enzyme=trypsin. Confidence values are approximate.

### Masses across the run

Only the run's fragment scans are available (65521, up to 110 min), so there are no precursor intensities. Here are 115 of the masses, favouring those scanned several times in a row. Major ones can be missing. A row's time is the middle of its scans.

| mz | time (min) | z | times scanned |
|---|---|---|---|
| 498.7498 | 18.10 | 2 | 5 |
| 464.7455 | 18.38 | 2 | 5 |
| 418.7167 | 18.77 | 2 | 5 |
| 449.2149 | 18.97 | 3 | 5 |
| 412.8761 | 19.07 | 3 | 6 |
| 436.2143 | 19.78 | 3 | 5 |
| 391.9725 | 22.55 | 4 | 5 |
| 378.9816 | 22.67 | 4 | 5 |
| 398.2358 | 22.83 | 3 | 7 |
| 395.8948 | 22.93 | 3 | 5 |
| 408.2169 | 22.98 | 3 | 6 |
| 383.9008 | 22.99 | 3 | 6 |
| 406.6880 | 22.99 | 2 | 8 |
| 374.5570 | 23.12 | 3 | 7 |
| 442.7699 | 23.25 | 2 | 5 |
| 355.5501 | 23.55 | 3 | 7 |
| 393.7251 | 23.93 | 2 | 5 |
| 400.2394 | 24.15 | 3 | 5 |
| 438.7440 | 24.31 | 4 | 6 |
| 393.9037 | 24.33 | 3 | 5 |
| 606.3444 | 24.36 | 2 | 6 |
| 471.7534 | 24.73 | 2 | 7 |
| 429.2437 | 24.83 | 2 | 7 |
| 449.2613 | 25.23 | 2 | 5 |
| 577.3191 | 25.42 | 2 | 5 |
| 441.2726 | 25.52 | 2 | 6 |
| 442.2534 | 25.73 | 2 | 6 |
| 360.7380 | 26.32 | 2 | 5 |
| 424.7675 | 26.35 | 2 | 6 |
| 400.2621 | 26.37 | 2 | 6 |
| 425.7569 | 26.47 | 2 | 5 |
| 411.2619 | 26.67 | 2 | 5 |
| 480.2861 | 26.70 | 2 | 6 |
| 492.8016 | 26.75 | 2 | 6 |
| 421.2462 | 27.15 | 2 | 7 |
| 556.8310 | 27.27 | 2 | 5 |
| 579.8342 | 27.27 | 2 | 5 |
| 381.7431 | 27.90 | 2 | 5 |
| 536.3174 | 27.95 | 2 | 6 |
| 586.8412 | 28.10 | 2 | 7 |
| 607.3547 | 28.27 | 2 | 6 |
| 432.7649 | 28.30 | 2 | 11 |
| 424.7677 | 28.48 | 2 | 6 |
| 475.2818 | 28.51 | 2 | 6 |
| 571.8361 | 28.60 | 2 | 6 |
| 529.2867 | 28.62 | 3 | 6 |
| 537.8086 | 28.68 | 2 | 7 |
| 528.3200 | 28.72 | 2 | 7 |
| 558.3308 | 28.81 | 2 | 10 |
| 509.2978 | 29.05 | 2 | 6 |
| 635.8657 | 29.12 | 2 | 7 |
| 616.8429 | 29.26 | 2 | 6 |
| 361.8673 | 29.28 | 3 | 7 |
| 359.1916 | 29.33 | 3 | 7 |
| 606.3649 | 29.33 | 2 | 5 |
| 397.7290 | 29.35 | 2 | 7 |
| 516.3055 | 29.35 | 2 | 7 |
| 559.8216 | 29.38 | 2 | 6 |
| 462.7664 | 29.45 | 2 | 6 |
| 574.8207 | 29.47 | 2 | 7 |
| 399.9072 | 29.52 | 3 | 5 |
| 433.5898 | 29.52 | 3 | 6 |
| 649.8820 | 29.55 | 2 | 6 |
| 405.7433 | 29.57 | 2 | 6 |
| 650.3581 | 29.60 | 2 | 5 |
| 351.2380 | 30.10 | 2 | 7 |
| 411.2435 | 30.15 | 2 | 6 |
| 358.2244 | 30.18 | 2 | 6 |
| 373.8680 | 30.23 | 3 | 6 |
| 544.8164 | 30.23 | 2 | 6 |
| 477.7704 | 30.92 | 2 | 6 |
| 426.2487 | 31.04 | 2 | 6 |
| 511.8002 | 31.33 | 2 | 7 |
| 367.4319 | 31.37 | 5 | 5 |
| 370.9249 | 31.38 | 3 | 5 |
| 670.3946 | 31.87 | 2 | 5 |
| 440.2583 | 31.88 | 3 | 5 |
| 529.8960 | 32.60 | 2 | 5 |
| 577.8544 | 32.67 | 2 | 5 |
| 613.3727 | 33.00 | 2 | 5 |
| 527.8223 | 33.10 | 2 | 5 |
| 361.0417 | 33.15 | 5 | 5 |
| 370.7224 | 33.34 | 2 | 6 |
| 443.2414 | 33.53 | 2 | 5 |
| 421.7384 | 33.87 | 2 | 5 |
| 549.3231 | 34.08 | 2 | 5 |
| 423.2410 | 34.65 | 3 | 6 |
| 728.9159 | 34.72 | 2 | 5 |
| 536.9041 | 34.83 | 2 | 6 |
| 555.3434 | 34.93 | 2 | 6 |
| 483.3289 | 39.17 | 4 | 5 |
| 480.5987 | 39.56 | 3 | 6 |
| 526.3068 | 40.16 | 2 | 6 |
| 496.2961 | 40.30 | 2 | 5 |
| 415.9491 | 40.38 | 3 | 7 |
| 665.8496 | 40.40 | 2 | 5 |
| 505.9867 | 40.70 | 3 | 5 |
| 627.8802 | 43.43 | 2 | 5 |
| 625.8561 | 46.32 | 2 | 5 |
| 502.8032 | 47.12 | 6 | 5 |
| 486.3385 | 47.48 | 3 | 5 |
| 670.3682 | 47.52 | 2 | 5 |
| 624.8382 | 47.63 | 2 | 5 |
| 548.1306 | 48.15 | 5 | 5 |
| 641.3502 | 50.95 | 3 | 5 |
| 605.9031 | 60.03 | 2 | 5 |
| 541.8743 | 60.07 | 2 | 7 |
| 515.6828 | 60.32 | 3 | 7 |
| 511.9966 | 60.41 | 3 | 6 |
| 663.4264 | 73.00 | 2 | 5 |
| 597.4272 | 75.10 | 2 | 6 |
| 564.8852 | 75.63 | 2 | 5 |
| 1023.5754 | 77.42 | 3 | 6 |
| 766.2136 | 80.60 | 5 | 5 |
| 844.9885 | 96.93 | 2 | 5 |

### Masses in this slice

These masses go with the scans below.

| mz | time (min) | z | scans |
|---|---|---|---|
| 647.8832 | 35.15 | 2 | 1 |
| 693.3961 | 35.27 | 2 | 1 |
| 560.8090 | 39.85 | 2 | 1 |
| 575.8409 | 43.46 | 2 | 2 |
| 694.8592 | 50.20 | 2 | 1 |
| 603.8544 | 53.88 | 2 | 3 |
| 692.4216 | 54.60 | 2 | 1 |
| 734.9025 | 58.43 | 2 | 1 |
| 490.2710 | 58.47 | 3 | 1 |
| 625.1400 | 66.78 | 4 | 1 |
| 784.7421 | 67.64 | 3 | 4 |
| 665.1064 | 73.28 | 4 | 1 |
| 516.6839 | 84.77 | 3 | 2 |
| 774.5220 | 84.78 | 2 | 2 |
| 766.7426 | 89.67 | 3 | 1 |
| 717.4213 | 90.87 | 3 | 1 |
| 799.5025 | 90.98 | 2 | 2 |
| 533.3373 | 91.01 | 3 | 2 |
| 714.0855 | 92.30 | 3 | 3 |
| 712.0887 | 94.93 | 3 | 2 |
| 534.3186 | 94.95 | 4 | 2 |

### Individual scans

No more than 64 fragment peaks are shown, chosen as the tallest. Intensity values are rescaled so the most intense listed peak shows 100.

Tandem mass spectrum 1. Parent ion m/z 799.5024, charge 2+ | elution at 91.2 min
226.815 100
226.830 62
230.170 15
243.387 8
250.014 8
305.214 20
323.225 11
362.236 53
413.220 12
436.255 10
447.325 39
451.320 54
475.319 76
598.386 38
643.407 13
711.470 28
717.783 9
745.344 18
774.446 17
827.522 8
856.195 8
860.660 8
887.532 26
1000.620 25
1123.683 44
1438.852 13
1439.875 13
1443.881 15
Call: [+304.2071]-GIPAMLLFK[+304.2071]
Estimated confidence: 99%
Peaks accounted for: y1 (451.32), y2 (598.39), y3 (711.47), y7 (1123.68), b1 (362.24), b2 (475.32), b4 (643.41), b5 (774.45), b6 (887.53), b7 (1000.62), a2 (447.33), IPAM internal (413.22), tag ion (305.21)

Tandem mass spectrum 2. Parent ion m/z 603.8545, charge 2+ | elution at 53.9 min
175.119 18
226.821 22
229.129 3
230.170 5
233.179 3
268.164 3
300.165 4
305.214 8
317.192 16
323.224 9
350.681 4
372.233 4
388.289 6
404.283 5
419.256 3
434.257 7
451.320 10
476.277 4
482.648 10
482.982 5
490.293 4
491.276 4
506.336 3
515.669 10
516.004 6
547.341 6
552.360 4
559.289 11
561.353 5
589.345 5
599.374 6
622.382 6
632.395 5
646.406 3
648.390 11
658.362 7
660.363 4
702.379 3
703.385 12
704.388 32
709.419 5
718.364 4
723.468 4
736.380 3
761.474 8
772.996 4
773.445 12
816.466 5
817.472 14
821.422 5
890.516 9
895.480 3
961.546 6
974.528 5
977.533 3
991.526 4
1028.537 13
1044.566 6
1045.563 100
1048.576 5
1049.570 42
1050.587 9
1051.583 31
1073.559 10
Call: [+304.2071]-EITLEAAR
Estimated confidence: 99%
Peaks accounted for: y1 (175.12), y3 (317.19), y6 (660.36), y7 (773.45), b1 (434.26), b2 (547.34), b3 (648.39), b4 (761.47), b5 (890.52), b6 (961.55), y2-NH3 (229.13), y3-NH3 (300.17), tag ion (305.21)
Further peaks fit a co-eluting peptide: [+304.2071]-NGEVLVDASGNK[+304.2071] [z=3] - y1 (451.32), b2 (476.28), y3 (622.38), b4 (704.39), y4 (709.42), b5 (817.47), y6 (895.48)

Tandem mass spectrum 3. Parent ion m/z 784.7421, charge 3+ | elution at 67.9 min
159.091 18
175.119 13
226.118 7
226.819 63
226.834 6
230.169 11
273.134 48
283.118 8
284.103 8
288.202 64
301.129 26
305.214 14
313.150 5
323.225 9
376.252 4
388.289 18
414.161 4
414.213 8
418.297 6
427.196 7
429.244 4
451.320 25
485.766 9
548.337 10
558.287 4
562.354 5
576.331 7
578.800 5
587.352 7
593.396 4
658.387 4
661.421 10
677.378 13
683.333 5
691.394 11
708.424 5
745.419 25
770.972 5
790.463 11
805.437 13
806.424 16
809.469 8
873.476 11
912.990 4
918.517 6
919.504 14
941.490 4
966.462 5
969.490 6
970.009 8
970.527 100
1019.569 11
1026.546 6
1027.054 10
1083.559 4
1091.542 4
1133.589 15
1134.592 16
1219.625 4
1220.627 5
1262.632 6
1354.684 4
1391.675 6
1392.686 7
Call: NWIDK[+304.2071]EEYPQSAAIDLR
Estimated confidence: 99%
Peaks accounted for: y1 (175.12), y2 (288.20), y5 (587.35), y6 (658.39), y7 (745.42), y8 (873.48), y9 (970.53), y9++ (485.77), y10 (1133.59), y11 (1262.63), y12 (1391.68), y14++ (970.01), y15++ (1026.55), b2 (301.13), b3 (414.21), b7 (1219.63), b2-H2O (283.12), b2-NH3 (284.10), b8-NH3++ (683.33), a2 (273.13), PQ internal (226.12), PQS internal (313.15), DK[+304.2071] internal (548.34), K[+304.2071]E internal (562.35), IDK[+304.2071] internal (661.42), DK[+304.2071]E internal (677.38), K[+304.2071]EE internal (691.39), IDK[+304.2071]E internal (790.46), DK[+304.2071]EE internal (806.42), imm W (159.09), tag ion (305.21), y15++ isotope (1027.05), y10 isotope (1134.59), b7 isotope (1220.63), y12 isotope (1392.69)

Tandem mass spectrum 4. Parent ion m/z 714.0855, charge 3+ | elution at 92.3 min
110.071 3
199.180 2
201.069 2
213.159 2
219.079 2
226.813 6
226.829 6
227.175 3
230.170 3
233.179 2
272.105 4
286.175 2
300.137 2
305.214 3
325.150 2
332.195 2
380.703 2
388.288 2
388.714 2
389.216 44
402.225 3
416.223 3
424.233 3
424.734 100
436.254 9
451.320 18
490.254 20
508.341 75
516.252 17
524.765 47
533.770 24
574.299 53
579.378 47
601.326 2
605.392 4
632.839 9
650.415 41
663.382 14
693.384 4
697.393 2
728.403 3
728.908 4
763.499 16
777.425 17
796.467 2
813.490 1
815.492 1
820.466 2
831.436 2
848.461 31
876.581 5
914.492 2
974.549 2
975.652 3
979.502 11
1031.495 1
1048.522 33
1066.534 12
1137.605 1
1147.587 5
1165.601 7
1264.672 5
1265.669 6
Call: [+304.2071]-MLNNAMSVVILAAGK[+304.2071]
Estimated confidence: 99%
Peaks accounted for: y1 (451.32), y2 (508.34), y3 (579.38), y4 (650.42), y5 (763.50), y6 (876.58), y7 (975.65), y13++ (796.47), b1 (436.25), b3 (663.38), b4 (777.43), b5 (848.46), b6 (979.50), b7 (1066.53), b8 (1165.60), b9 (1264.67), b5-NH3 (831.44), b7-H2O (1048.52), b8-H2O (1147.59), a5 (820.47), a8 (1137.61), IL-CO internal (199.18), MS-H2O internal (201.07), VI internal (213.16), MS internal (219.08), IL internal (227.18), SVV internal (286.18), tag ion (305.21), b9 isotope (1265.67)

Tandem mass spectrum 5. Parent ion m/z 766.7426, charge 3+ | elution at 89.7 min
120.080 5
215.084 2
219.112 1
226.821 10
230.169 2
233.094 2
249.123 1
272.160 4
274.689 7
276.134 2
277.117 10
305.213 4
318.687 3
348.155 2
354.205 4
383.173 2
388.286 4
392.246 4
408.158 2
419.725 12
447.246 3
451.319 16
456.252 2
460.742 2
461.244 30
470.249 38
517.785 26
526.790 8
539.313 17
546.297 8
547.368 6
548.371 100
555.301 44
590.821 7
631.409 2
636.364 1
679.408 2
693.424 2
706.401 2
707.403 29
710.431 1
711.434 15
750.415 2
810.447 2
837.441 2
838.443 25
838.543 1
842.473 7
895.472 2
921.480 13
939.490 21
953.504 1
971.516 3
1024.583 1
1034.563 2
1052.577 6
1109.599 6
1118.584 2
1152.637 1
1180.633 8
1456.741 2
Call: [+304.2071]-SFPAMTLGAFEMYPK[+304.2071]
Estimated confidence: 99%
Peaks accounted for: y1 (451.32), y2 (548.37), y2++ (274.69), y3 (711.43), y4 (842.47), y5 (971.52), y6 (1118.58), b1 (392.25), b2 (539.31), b3 (636.36), b4 (707.40), b5 (838.44), b6 (939.49), b7 (1052.58), b8 (1109.60), b9 (1180.63), b11 (1456.74), y3-H2O (693.42), y5-H2O (953.50), b6-H2O (921.48), b7-H2O (1034.56), a4 (679.41), a5 (810.45), a7 (1024.58), a9 (1152.64), MT-H2O internal (215.08), AF internal (219.11), MT internal (233.09), FE-CO internal (249.12), TLG internal (272.16), GAF internal (276.13), FE internal (277.12), AFE internal (348.16), FEM internal (408.16), imm F (120.08), tag ion (305.21)

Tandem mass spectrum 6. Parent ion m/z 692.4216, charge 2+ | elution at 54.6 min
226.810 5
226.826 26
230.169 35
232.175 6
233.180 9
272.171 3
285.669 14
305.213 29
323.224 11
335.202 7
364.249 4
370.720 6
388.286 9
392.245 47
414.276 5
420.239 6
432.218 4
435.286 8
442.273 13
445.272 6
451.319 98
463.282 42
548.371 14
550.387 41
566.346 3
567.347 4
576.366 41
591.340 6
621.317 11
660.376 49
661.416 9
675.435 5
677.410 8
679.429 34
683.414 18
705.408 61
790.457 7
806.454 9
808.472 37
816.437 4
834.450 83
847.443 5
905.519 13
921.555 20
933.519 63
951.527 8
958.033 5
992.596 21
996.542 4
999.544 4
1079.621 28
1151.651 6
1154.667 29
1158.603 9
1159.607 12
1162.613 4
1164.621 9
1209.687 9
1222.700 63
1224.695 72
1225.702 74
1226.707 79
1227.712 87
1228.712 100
Call: [+304.2071]-SALEEVK[+304.2071]
Estimated confidence: 60%
Other contenders: [+304.2071]-SAIEEVK[+304.2071], probability 35%
These differ only by I and L, which have the same mass.
Fragments explained for the first candidate: y1 (451.32), y2 (550.39), y3 (679.43), y4 (808.47), y5 (921.56), y6 (992.60), b1 (392.25), b2 (463.28), b3 (576.37), b4 (705.41), b5 (834.45), b6 (933.52), y3-H2O (661.42), y4-H2O (790.46), b2-H2O (445.27), b5-H2O (816.44), a1 (364.25), a2 (435.29), a3 (548.37), a4 (677.41), a5 (806.45), a6 (905.52), prec-H2O++ (683.41), tag ion (305.21)

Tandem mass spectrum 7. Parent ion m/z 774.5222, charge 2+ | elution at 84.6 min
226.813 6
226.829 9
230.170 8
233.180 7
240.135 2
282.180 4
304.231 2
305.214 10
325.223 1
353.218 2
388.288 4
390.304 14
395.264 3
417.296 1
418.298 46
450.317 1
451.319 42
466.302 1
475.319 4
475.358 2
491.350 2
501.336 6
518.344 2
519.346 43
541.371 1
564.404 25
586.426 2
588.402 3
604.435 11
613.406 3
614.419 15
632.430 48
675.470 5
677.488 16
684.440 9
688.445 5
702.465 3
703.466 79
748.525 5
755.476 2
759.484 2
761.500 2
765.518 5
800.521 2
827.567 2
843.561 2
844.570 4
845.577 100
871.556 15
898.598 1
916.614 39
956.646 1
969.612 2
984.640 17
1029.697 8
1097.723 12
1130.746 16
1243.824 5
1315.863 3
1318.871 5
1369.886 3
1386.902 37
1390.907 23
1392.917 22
Call: [+304.2071]-LTIAPALLK[+304.2071]
Estimated confidence: 99%
Peaks accounted for: y1 (451.32), y2 (564.40), y3 (677.49), y4 (748.53), y5 (845.58), y6 (916.61), y7 (1029.70), y8 (1130.75), b1 (418.30), b2 (519.35), b3 (632.43), b4 (703.47), b5 (800.52), b6 (871.56), b7 (984.64), b8 (1097.72), b2-H2O (501.34), b3-H2O (614.42), a1 (390.30), a2 (491.35), a3 (604.44), a4 (675.47), a6 (843.56), a7 (956.65), prec-H2O++ (765.52), APA internal (240.14), IAP internal (282.18), IAPA internal (353.22), PALL internal (395.26), tag ion (305.21)

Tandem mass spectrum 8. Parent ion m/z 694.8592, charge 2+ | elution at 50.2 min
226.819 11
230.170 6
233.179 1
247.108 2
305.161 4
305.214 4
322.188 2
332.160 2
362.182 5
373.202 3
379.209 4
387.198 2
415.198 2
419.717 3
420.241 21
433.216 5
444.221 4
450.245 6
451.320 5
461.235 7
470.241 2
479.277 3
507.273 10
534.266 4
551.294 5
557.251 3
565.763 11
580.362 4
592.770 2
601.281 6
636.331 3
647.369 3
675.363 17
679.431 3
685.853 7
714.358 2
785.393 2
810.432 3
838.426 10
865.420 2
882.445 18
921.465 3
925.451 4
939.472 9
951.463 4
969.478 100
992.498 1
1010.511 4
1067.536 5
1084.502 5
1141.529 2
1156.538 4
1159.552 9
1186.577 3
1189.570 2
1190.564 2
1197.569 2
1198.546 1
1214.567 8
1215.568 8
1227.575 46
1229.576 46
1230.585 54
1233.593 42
Call: [+304.2071]-DSPAYTAGFR
Estimated confidence: 99%
Peaks accounted for: y2 (322.19), y3 (379.21), y4 (450.25), y5 (551.29), y6 (714.36), y7 (785.39), y8 (882.45), y9 (969.48), b1 (420.24), b2 (507.27), b4 (675.36), b5 (838.43), b6 (939.47), b7 (1010.51), b8 (1067.54), y2-NH3 (305.16), y3-NH3 (362.18), y4-NH3 (433.22), y5-NH3 (534.27), y8-NH3 (865.42), y9-H2O (951.46), b6-H2O (921.47), b7-H2O (992.50), a2 (479.28), a4 (647.37), a5 (810.43), prec-H2O++ (685.85), PAY internal (332.16), tag ion (305.21)

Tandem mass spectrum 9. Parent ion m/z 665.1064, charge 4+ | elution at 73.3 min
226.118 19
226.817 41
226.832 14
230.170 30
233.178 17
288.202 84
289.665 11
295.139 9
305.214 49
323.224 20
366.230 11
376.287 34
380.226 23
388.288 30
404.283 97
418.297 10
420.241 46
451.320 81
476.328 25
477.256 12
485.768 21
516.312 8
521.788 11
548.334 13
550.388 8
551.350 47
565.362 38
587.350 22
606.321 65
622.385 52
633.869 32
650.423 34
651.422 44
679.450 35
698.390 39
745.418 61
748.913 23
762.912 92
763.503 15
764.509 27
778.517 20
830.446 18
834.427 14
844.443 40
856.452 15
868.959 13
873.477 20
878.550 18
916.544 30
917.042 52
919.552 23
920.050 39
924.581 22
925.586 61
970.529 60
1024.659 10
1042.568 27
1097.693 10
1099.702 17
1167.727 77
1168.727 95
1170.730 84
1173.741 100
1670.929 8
Relative to scan 3, the neutral mass is about 305.19 Da heavier. The peaks in common include scan 3's y2, y5, y7, y8, y9 and y9++. Moved by the same mass: scan 3's b2 to 606.32.
Call: [+304.2071]-N[+0.9840]WIDK[+304.2071]EEYPQSAAIDLR
Estimated confidence: 99%
Peaks accounted for: y2 (288.20), y4 (516.31), y5 (587.35), y7 (745.42), y8 (873.48), y9 (970.53), y9++ (485.77), b1 (420.24), b2 (606.32), b4 (834.43), b5++ (633.87), b6++ (698.39), b7++ (762.91), b8++ (844.44), y8-NH3 (856.45), y9-NH3++ (477.26), tag ion (305.21)

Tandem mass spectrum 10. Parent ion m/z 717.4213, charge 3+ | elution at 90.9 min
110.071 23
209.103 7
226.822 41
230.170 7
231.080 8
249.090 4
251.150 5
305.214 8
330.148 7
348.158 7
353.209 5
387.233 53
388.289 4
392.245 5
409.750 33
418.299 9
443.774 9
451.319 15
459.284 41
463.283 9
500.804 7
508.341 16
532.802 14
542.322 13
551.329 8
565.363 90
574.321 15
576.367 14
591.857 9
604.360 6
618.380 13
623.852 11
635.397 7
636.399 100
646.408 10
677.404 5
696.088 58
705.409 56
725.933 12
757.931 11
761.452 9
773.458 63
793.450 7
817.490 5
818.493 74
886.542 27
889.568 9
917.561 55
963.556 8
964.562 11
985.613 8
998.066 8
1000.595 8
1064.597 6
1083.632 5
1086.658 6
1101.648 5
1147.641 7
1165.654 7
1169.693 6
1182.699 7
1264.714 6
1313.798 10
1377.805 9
Call: [+304.2071]-SALELVM[+15.9949]TVLHAGGK[+304.2071]
Estimated confidence: 50%
Other contenders: [+304.2071]-SALEIVM[+15.9949]TVLHAGGK[+304.2071], probability 50%
These differ only by I and L, which have the same mass.
Fragments explained for the first candidate: y1 (451.32), y2 (508.34), y3 (565.36), y4 (636.40), y5 (773.46), y5++ (387.23), y6 (886.54), y6++ (443.77), y7 (985.61), y8 (1086.66), b1 (392.25), b2 (463.28), b3 (576.37), b4 (705.41), b5 (818.49), b6 (917.56), b7 (1064.60), b8 (1165.65), b9 (1264.71), b10 (1377.81), b11++ (757.93), b12++ (793.45), y9-CH4SO (1169.69), b7-CH4SO (1000.60), b8-CH4SO (1101.65), b8-H2O (1147.64), b10-CH4SO (1313.80), a6 (889.57), prec-CH4SO+++ (696.09), HA internal (209.10), M[+15.9949]T-H2O internal (231.08), M[+15.9949]T internal (249.09), LH internal (251.15), VM[+15.9949]T-H2O internal (330.15), VM[+15.9949]T internal (348.16), imm H (110.07), tag ion (305.21)

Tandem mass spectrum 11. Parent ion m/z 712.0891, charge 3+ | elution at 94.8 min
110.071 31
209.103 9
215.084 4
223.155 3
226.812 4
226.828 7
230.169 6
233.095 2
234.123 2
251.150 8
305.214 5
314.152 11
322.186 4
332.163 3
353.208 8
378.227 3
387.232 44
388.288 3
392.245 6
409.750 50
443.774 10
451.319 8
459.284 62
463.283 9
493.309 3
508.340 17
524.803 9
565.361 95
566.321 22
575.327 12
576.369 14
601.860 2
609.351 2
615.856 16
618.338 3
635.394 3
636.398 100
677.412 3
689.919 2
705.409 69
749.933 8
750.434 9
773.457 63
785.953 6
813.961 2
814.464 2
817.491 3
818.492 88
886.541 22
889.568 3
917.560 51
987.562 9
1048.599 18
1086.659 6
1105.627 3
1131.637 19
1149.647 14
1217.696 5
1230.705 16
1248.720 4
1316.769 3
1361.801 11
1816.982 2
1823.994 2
Call: [+304.2071]-SALELVMTVLHAGGK[+304.2071]
Estimated confidence: 50%
Other contenders: [+304.2071]-SALEIVMTVLHAGGK[+304.2071], probability 50%
These differ only by I and L, which have the same mass.
Fragments explained for the first candidate: y1 (451.32), y2 (508.34), y3 (565.36), y4 (636.40), y5 (773.46), y5++ (387.23), y6 (886.54), y6++ (443.77), y7++ (493.31), y8 (1086.66), y9 (1217.70), y9++ (609.35), y10 (1316.77), b1 (392.25), b2 (463.28), b3 (576.37), b4 (705.41), b5 (818.49), b6 (917.56), b7 (1048.60), b8 (1149.65), b9 (1248.72), b10 (1361.80), b11++ (749.93), b13++ (813.96), b8-H2O (1131.64), b9-H2O (1230.71), a4 (677.41), a6 (889.57), HA internal (209.10), MT-H2O internal (215.08), LH-CO internal (223.16), MT internal (233.10), LH internal (251.15), VMT-H2O internal (314.15), LHA internal (322.19), VMT internal (332.16), imm H (110.07), tag ion (305.21), b11++ isotope (750.43), b13++ isotope (814.46)

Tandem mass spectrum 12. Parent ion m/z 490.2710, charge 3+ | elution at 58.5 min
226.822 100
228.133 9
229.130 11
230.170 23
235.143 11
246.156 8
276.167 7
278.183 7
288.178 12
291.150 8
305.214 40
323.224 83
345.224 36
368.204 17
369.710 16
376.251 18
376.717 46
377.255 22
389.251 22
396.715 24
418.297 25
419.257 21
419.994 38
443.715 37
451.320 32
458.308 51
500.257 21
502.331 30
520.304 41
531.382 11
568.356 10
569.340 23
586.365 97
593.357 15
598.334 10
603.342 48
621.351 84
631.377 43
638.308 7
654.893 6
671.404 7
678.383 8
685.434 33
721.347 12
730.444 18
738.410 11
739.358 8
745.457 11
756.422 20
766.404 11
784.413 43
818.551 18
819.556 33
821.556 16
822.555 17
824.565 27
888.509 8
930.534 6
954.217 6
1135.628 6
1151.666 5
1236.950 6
Call: [+304.2071]-EM[+15.9949]GTVELLTR
Estimated confidence: 90%
Peaks accounted for: y2 (276.17), y3 (389.25), y4 (502.33), y5 (631.38), y6 (730.44), y8 (888.51), b3 (638.31), b4 (739.36), b4-H2O (721.35), tag ion (305.21)

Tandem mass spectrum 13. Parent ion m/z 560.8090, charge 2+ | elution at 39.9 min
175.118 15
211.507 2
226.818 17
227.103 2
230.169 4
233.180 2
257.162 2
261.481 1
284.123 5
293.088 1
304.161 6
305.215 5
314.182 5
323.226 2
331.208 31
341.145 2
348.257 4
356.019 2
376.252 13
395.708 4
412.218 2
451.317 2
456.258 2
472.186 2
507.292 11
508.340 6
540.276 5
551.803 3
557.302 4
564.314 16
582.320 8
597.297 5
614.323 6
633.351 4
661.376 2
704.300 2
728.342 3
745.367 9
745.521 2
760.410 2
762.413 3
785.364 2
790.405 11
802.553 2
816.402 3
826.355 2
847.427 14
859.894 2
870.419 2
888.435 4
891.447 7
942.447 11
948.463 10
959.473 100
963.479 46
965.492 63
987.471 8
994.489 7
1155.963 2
Call: [+304.2071]-AMGPEGVR
Estimated confidence: 99%
Peaks accounted for: y1 (175.12), y3 (331.21), y5 (557.30), y6 (614.32), y7 (745.37), b1 (376.25), b2 (507.29), b3 (564.31), b5 (790.41), b6 (847.43), y2-NH3 (257.16), y3-NH3 (314.18), y5-NH3 (540.28), y6-NH3 (597.30), y7-NH3 (728.34), a1 (348.26), a5 (762.41), prec-H2O++ (551.80), GPE internal (284.12), GPEG internal (341.15), tag ion (305.22)

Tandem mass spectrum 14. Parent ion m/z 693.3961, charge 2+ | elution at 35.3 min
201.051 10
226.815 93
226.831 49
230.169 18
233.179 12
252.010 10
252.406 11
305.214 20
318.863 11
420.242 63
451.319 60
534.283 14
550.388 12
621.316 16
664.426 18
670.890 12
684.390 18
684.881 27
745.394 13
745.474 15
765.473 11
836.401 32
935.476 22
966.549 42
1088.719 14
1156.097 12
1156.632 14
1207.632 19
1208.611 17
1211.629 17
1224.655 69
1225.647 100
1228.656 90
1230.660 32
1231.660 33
Call: [+304.2071]-N[+0.9840]NSTNVK[+304.2071]
Estimated confidence: 99%
Peaks accounted for: y1 (451.32), y2 (550.39), y3 (664.43), y4 (765.47), y6 (966.55), b1 (420.24), b2 (534.28), b3 (621.32), b5 (836.40), b6 (935.48), prec-H2O++ (684.39), prec-NH3++ (684.88), tag ion (305.21)

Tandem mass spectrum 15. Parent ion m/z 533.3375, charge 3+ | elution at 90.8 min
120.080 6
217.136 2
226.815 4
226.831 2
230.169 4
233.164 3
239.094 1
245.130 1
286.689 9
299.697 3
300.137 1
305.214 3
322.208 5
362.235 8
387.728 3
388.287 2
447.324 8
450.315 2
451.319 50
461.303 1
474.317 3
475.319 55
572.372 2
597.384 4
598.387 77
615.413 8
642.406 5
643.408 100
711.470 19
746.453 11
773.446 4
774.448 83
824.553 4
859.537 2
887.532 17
The same neutral mass as scan 1, in a different charge state and at about the same time. Recurring here: scan 1's b1, b2, b4, b5, b6, y1, y2 and y3.
Call: [+304.2071]-GIPAMLLFK[+304.2071]
Estimated confidence: 99%
Peaks accounted for: y1 (451.32), y2 (598.39), y2++ (299.70), y3 (711.47), y4 (824.55), b1 (362.24), b2 (475.32), b3 (572.37), b4 (643.41), b5 (774.45), b6 (887.53), a2 (447.32), a4 (615.41), a5 (746.45), a6 (859.54), ML-CO internal (217.14), ML internal (245.13), PAM internal (300.14), imm F (120.08), tag ion (305.21)

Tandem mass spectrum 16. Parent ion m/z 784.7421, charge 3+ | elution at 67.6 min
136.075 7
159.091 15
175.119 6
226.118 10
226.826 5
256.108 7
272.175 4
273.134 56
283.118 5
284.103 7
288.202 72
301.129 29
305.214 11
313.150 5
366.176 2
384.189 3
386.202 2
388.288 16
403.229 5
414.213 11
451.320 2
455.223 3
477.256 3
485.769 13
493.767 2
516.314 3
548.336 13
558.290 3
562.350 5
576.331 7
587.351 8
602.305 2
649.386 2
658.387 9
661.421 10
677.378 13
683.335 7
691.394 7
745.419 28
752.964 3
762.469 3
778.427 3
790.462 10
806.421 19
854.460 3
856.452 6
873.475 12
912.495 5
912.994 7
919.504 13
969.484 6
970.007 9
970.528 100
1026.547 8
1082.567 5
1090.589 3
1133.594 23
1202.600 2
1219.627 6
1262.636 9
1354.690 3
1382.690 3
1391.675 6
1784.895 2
The same precursor as scan 3 and at about the same time. Shared peaks include scan 3's y8, y9, y9++, y10, y11, y12, y14++ and y15++.
Call: NWIDK[+304.2071]EEYPQSAAIDLR
Estimated confidence: 99%
Peaks accounted for: y1 (175.12), y2 (288.20), y3 (403.23), y4 (516.31), y5 (587.35), y6 (658.39), y7 (745.42), y8 (873.48), y9 (970.53), y9++ (485.77), y10 (1133.59), y11 (1262.64), y12 (1391.68), y13++ (912.50), y14++ (970.01), y15++ (1026.55), b2 (301.13), b3 (414.21), b6 (1090.59), b7 (1219.63), b8 (1382.69), y3-NH3 (386.20), y8-NH3 (856.45), y9-NH3++ (477.26), y10-H2O++ (558.29), b2-H2O (283.12), b2-NH3 (284.10), b7-NH3 (1202.60), b8-NH3++ (683.34), a2 (273.13), a8 (1354.69), PQ internal (226.12), PQS internal (313.15), PQSA internal (384.19), PQSAA internal (455.22), DK[+304.2071] internal (548.34), K[+304.2071]E internal (562.35), IDK[+304.2071] internal (661.42), DK[+304.2071]E internal (677.38), K[+304.2071]EE internal (691.39), IDK[+304.2071]E internal (790.46), DK[+304.2071]EE internal (806.42), K[+304.2071]EEY internal (854.46), imm Y (136.08), imm W (159.09), tag ion (305.21), y13++ isotope (912.99)

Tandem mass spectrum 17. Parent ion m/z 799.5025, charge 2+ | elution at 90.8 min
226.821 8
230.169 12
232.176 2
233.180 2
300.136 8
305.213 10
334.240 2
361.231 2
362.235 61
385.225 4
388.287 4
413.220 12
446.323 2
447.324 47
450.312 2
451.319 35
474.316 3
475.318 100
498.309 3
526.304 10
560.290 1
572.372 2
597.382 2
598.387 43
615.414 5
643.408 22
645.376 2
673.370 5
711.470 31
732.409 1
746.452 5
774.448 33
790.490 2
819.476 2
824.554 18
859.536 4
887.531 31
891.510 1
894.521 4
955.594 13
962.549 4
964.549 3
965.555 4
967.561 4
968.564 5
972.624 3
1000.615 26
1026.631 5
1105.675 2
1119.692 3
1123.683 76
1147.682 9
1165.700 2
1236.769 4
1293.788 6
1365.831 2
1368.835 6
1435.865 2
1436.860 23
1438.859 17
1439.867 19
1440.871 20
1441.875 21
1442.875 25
The same precursor as scan 1 and at about the same time. Shared peaks include scan 1's b4, b5, b6, b7, y1, y2, y3 and y7.
Call: [+304.2071]-GIPAMLLFK[+304.2071]
Estimated confidence: 99%
Peaks accounted for: y1 (451.32), y2 (598.39), y3 (711.47), y4 (824.55), y5 (955.59), y6 (1026.63), y7 (1123.68), y8 (1236.77), b1 (362.24), b2 (475.32), b3 (572.37), b4 (643.41), b5 (774.45), b6 (887.53), b7 (1000.62), b8 (1147.68), a1 (334.24), a2 (447.32), a4 (615.41), a5 (746.45), a6 (859.54), a7 (972.62), a8 (1119.69), prec-H2O++ (790.49), PAM internal (300.14), IPAM internal (413.22), PAMLL internal (526.30), PAMLLF internal (673.37), tag ion (305.21)

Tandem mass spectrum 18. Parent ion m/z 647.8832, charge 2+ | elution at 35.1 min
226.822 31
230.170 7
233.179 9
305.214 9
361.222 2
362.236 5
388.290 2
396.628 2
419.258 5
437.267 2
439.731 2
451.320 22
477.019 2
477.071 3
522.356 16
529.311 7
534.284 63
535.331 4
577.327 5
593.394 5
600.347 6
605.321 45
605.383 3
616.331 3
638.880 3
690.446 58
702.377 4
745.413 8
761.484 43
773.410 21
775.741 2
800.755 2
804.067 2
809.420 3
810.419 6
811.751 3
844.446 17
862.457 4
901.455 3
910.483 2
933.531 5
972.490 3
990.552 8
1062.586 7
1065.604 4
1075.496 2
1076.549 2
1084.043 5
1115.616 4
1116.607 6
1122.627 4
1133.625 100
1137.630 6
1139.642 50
Call: [+304.2071]-GGN[+0.9840]APAAK[+304.2071]
Estimated confidence: 99%
Peaks accounted for: y1 (451.32), y2 (522.36), y3 (593.39), y4 (690.45), y5 (761.48), y7 (933.53), b1 (362.24), b2 (419.26), b3 (534.28), b4 (605.32), b5 (702.38), b6 (773.41), b7 (844.45), a4 (577.33), a6 (745.41), prec-H2O++ (638.88), tag ion (305.21)

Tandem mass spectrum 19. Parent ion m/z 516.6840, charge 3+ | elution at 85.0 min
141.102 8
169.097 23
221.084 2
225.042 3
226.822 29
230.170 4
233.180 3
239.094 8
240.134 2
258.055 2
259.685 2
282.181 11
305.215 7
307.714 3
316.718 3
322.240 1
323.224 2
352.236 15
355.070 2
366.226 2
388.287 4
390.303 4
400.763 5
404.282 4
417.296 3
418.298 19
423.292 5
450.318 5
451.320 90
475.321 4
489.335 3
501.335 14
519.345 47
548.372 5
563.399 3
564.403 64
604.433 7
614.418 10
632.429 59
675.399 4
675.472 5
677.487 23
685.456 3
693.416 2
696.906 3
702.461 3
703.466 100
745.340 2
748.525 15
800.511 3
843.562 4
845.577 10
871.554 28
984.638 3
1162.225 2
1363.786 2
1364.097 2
Same neutral mass as scan 7, at another charge and at about the same time. Recurring here: that scan's b5, b6, b7, y1, y2, y3, y4 and y5.
Call: [+304.2071]-LTIAPALLK[+304.2071]
Estimated confidence: 99%
Peaks accounted for: y1 (451.32), y2 (564.40), y3 (677.49), y4 (748.53), y5 (845.58), y5++ (423.29), b1 (418.30), b2 (519.35), b3 (632.43), b4 (703.47), b5 (800.51), b6 (871.55), b7 (984.64), b2-H2O (501.34), b3-H2O (614.42), b4-H2O (685.46), a1 (390.30), a3 (604.43), a4 (675.47), a6 (843.56), AP-CO internal (141.10), AP internal (169.10), APA internal (240.13), IAP internal (282.18), tag ion (305.22)

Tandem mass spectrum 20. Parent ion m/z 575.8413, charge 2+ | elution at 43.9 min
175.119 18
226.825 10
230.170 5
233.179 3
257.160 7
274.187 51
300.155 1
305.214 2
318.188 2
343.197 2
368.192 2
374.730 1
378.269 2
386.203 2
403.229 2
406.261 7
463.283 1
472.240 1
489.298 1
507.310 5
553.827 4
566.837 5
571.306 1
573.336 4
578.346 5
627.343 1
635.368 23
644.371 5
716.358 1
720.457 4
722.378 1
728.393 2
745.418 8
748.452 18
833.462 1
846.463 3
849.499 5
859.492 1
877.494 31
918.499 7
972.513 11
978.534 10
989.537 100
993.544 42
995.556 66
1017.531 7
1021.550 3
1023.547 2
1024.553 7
Call: [+304.2071]-TTAGLEVR
Estimated confidence: 99%
Peaks accounted for: y1 (175.12), y2 (274.19), y3 (403.23), y5 (573.34), y6 (644.37), y7 (745.42), b1 (406.26), b2 (507.31), b3 (578.35), b4 (635.37), b5 (748.45), b6 (877.49), y2-NH3 (257.16), y3-NH3 (386.20), y6-NH3 (627.34), y7-NH3 (728.39), b2-H2O (489.30), a1 (378.27), a5 (720.46), a6 (849.50), prec-H2O++ (566.84), GLE internal (300.16), TAGL internal (343.20), tag ion (305.21)

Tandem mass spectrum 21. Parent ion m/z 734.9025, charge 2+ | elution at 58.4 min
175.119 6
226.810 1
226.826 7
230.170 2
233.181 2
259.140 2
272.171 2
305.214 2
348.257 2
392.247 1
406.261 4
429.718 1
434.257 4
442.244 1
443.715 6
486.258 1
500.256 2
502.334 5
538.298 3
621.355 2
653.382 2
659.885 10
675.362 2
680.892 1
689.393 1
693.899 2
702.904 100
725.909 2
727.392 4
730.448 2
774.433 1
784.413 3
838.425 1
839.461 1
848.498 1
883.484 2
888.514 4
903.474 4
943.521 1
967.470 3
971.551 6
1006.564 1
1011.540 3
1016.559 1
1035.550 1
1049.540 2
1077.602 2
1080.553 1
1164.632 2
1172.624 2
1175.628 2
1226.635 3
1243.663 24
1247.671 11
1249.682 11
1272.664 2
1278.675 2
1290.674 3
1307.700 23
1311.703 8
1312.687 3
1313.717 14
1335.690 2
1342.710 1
The same neutral mass as scan 12, in a different charge state and at about the same time. Shared peaks include scan 12's y4, y6 and y8.
Call: [+304.2071]-EM[+15.9949]GTVELLTR
Estimated confidence: 90%
Peaks accounted for: y1 (175.12), y4 (502.33), y6 (730.45), y8 (888.51), y9 (1035.55), b1 (434.26), b5 (838.43), b6 (967.47), b7 (1080.55), y2-NH3 (259.14), y9-CH4SO (971.55), b4-CH4SO (675.36), b5-CH4SO (774.43), b6-CH4SO (903.47), b7-CH4SO (1016.56), b8-H2O (1175.63), a1 (406.26), prec-CH4SO++ (702.90), tag ion (305.21)
Further peaks fit a co-eluting peptide: [+304.2071]-SAGTYVQIVAR [z=2] - b4 (621.36), b5 (784.41), y7 (848.50), b6 (883.48), y9 (1006.56), b7 (1011.54), y10 (1077.60)

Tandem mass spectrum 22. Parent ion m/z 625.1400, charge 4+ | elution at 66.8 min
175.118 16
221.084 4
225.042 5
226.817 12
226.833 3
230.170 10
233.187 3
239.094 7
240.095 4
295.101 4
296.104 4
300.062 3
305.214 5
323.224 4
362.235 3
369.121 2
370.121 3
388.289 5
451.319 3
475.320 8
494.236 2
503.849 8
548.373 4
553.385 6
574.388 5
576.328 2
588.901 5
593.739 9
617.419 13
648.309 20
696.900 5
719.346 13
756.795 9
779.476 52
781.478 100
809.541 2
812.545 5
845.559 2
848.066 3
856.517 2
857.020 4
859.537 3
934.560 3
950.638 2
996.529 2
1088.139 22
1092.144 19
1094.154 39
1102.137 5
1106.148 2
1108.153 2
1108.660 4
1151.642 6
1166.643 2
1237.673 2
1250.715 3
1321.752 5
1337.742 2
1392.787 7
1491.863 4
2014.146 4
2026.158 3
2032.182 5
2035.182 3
Call: [+304.2071]-GIVK[+304.2071]VAAVK[+304.2071]APGFGDR
Estimated confidence: 99%
Peaks accounted for: y1 (175.12), y4 (494.24), y6 (648.31), y7 (719.35), y8 (1151.64), y8++ (576.33), y9 (1250.72), y10 (1321.75), y11 (1392.79), y11++ (696.90), y12 (1491.86), b1 (362.24), b2 (475.32), b3 (574.39), b4++ (503.85), b5++ (553.39), b6++ (588.90), b9+++ (593.74), b10+++ (617.42), tag ion (305.21)

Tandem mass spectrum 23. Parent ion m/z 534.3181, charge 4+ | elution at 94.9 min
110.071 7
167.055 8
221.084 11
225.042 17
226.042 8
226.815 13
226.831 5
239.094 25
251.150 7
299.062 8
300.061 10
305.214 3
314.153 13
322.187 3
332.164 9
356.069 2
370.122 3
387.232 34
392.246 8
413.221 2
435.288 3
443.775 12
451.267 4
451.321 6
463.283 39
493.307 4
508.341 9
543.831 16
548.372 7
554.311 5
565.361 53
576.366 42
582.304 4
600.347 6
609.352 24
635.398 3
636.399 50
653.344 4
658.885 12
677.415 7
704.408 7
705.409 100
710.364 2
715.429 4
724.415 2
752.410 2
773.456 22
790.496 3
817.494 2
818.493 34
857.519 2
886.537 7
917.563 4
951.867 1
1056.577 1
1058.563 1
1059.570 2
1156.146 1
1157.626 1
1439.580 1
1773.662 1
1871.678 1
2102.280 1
Call: [+304.2071]-SALELVMTVLHAGGK[+304.2071]
Estimated confidence: 50%
Other contenders: [+304.2071]-SALEIVMTVLHAGGK[+304.2071], probability 50%
These differ only by I and L, which have the same mass.
Fragments explained for the first candidate: y1 (451.32), y2 (508.34), y3 (565.36), y4 (636.40), y5 (773.46), y5++ (387.23), y6 (886.54), y6++ (443.78), y7++ (493.31), y8++ (543.83), y9++ (609.35), y10++ (658.89), y11++ (715.43), b1 (392.25), b2 (463.28), b3 (576.37), b4 (705.41), b5 (818.49), b6 (917.56), y9-H2O++ (600.35), a2 (435.29), a3 (548.37), a4 (677.42), a5 (790.50), LH internal (251.15), VMT-H2O internal (314.15), LHA internal (322.19), VMT internal (332.16), TVLH internal (451.27), imm H (110.07), tag ion (305.21)

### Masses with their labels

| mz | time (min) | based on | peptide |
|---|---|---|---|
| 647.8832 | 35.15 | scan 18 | [+304.2071]-GGN[+0.9840]APAAK[+304.2071] |
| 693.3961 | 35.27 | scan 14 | [+304.2071]-N[+0.9840]NSTNVK[+304.2071] |
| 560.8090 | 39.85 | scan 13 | [+304.2071]-AMGPEGVR |
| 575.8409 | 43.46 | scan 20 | [+304.2071]-TTAGLEVR |
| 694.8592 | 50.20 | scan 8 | [+304.2071]-DSPAYTAGFR |
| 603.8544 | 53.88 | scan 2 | [+304.2071]-EITLEAAR |
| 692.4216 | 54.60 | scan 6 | [+304.2071]-SALEEVK[+304.2071] (I or L uncertain) |
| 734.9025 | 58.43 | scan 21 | [+304.2071]-EM[+15.9949]GTVELLTR |
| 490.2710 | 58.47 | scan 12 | [+304.2071]-EM[+15.9949]GTVELLTR |
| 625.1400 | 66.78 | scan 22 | [+304.2071]-GIVK[+304.2071]VAAVK[+304.2071]APGFGDR |
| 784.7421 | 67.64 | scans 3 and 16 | NWIDK[+304.2071]EEYPQSAAIDLR |
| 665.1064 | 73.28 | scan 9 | [+304.2071]-N[+0.9840]WIDK[+304.2071]EEYPQSAAIDLR |
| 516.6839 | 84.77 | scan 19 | [+304.2071]-LTIAPALLK[+304.2071] |
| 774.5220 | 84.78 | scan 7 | [+304.2071]-LTIAPALLK[+304.2071] |
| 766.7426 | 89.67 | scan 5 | [+304.2071]-SFPAMTLGAFEMYPK[+304.2071] |
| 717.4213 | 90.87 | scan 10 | [+304.2071]-SALELVM[+15.9949]TVLHAGGK[+304.2071] (I or L uncertain) |
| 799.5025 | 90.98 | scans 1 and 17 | [+304.2071]-GIPAMLLFK[+304.2071] |
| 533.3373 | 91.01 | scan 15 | [+304.2071]-GIPAMLLFK[+304.2071] |
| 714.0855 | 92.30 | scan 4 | [+304.2071]-MLNNAMSVVILAAGK[+304.2071] |
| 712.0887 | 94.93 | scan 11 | [+304.2071]-SALELVMTVLHAGGK[+304.2071] (I or L uncertain) |
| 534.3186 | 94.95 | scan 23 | [+304.2071]-SALELVMTVLHAGGK[+304.2071] (I or L uncertain) |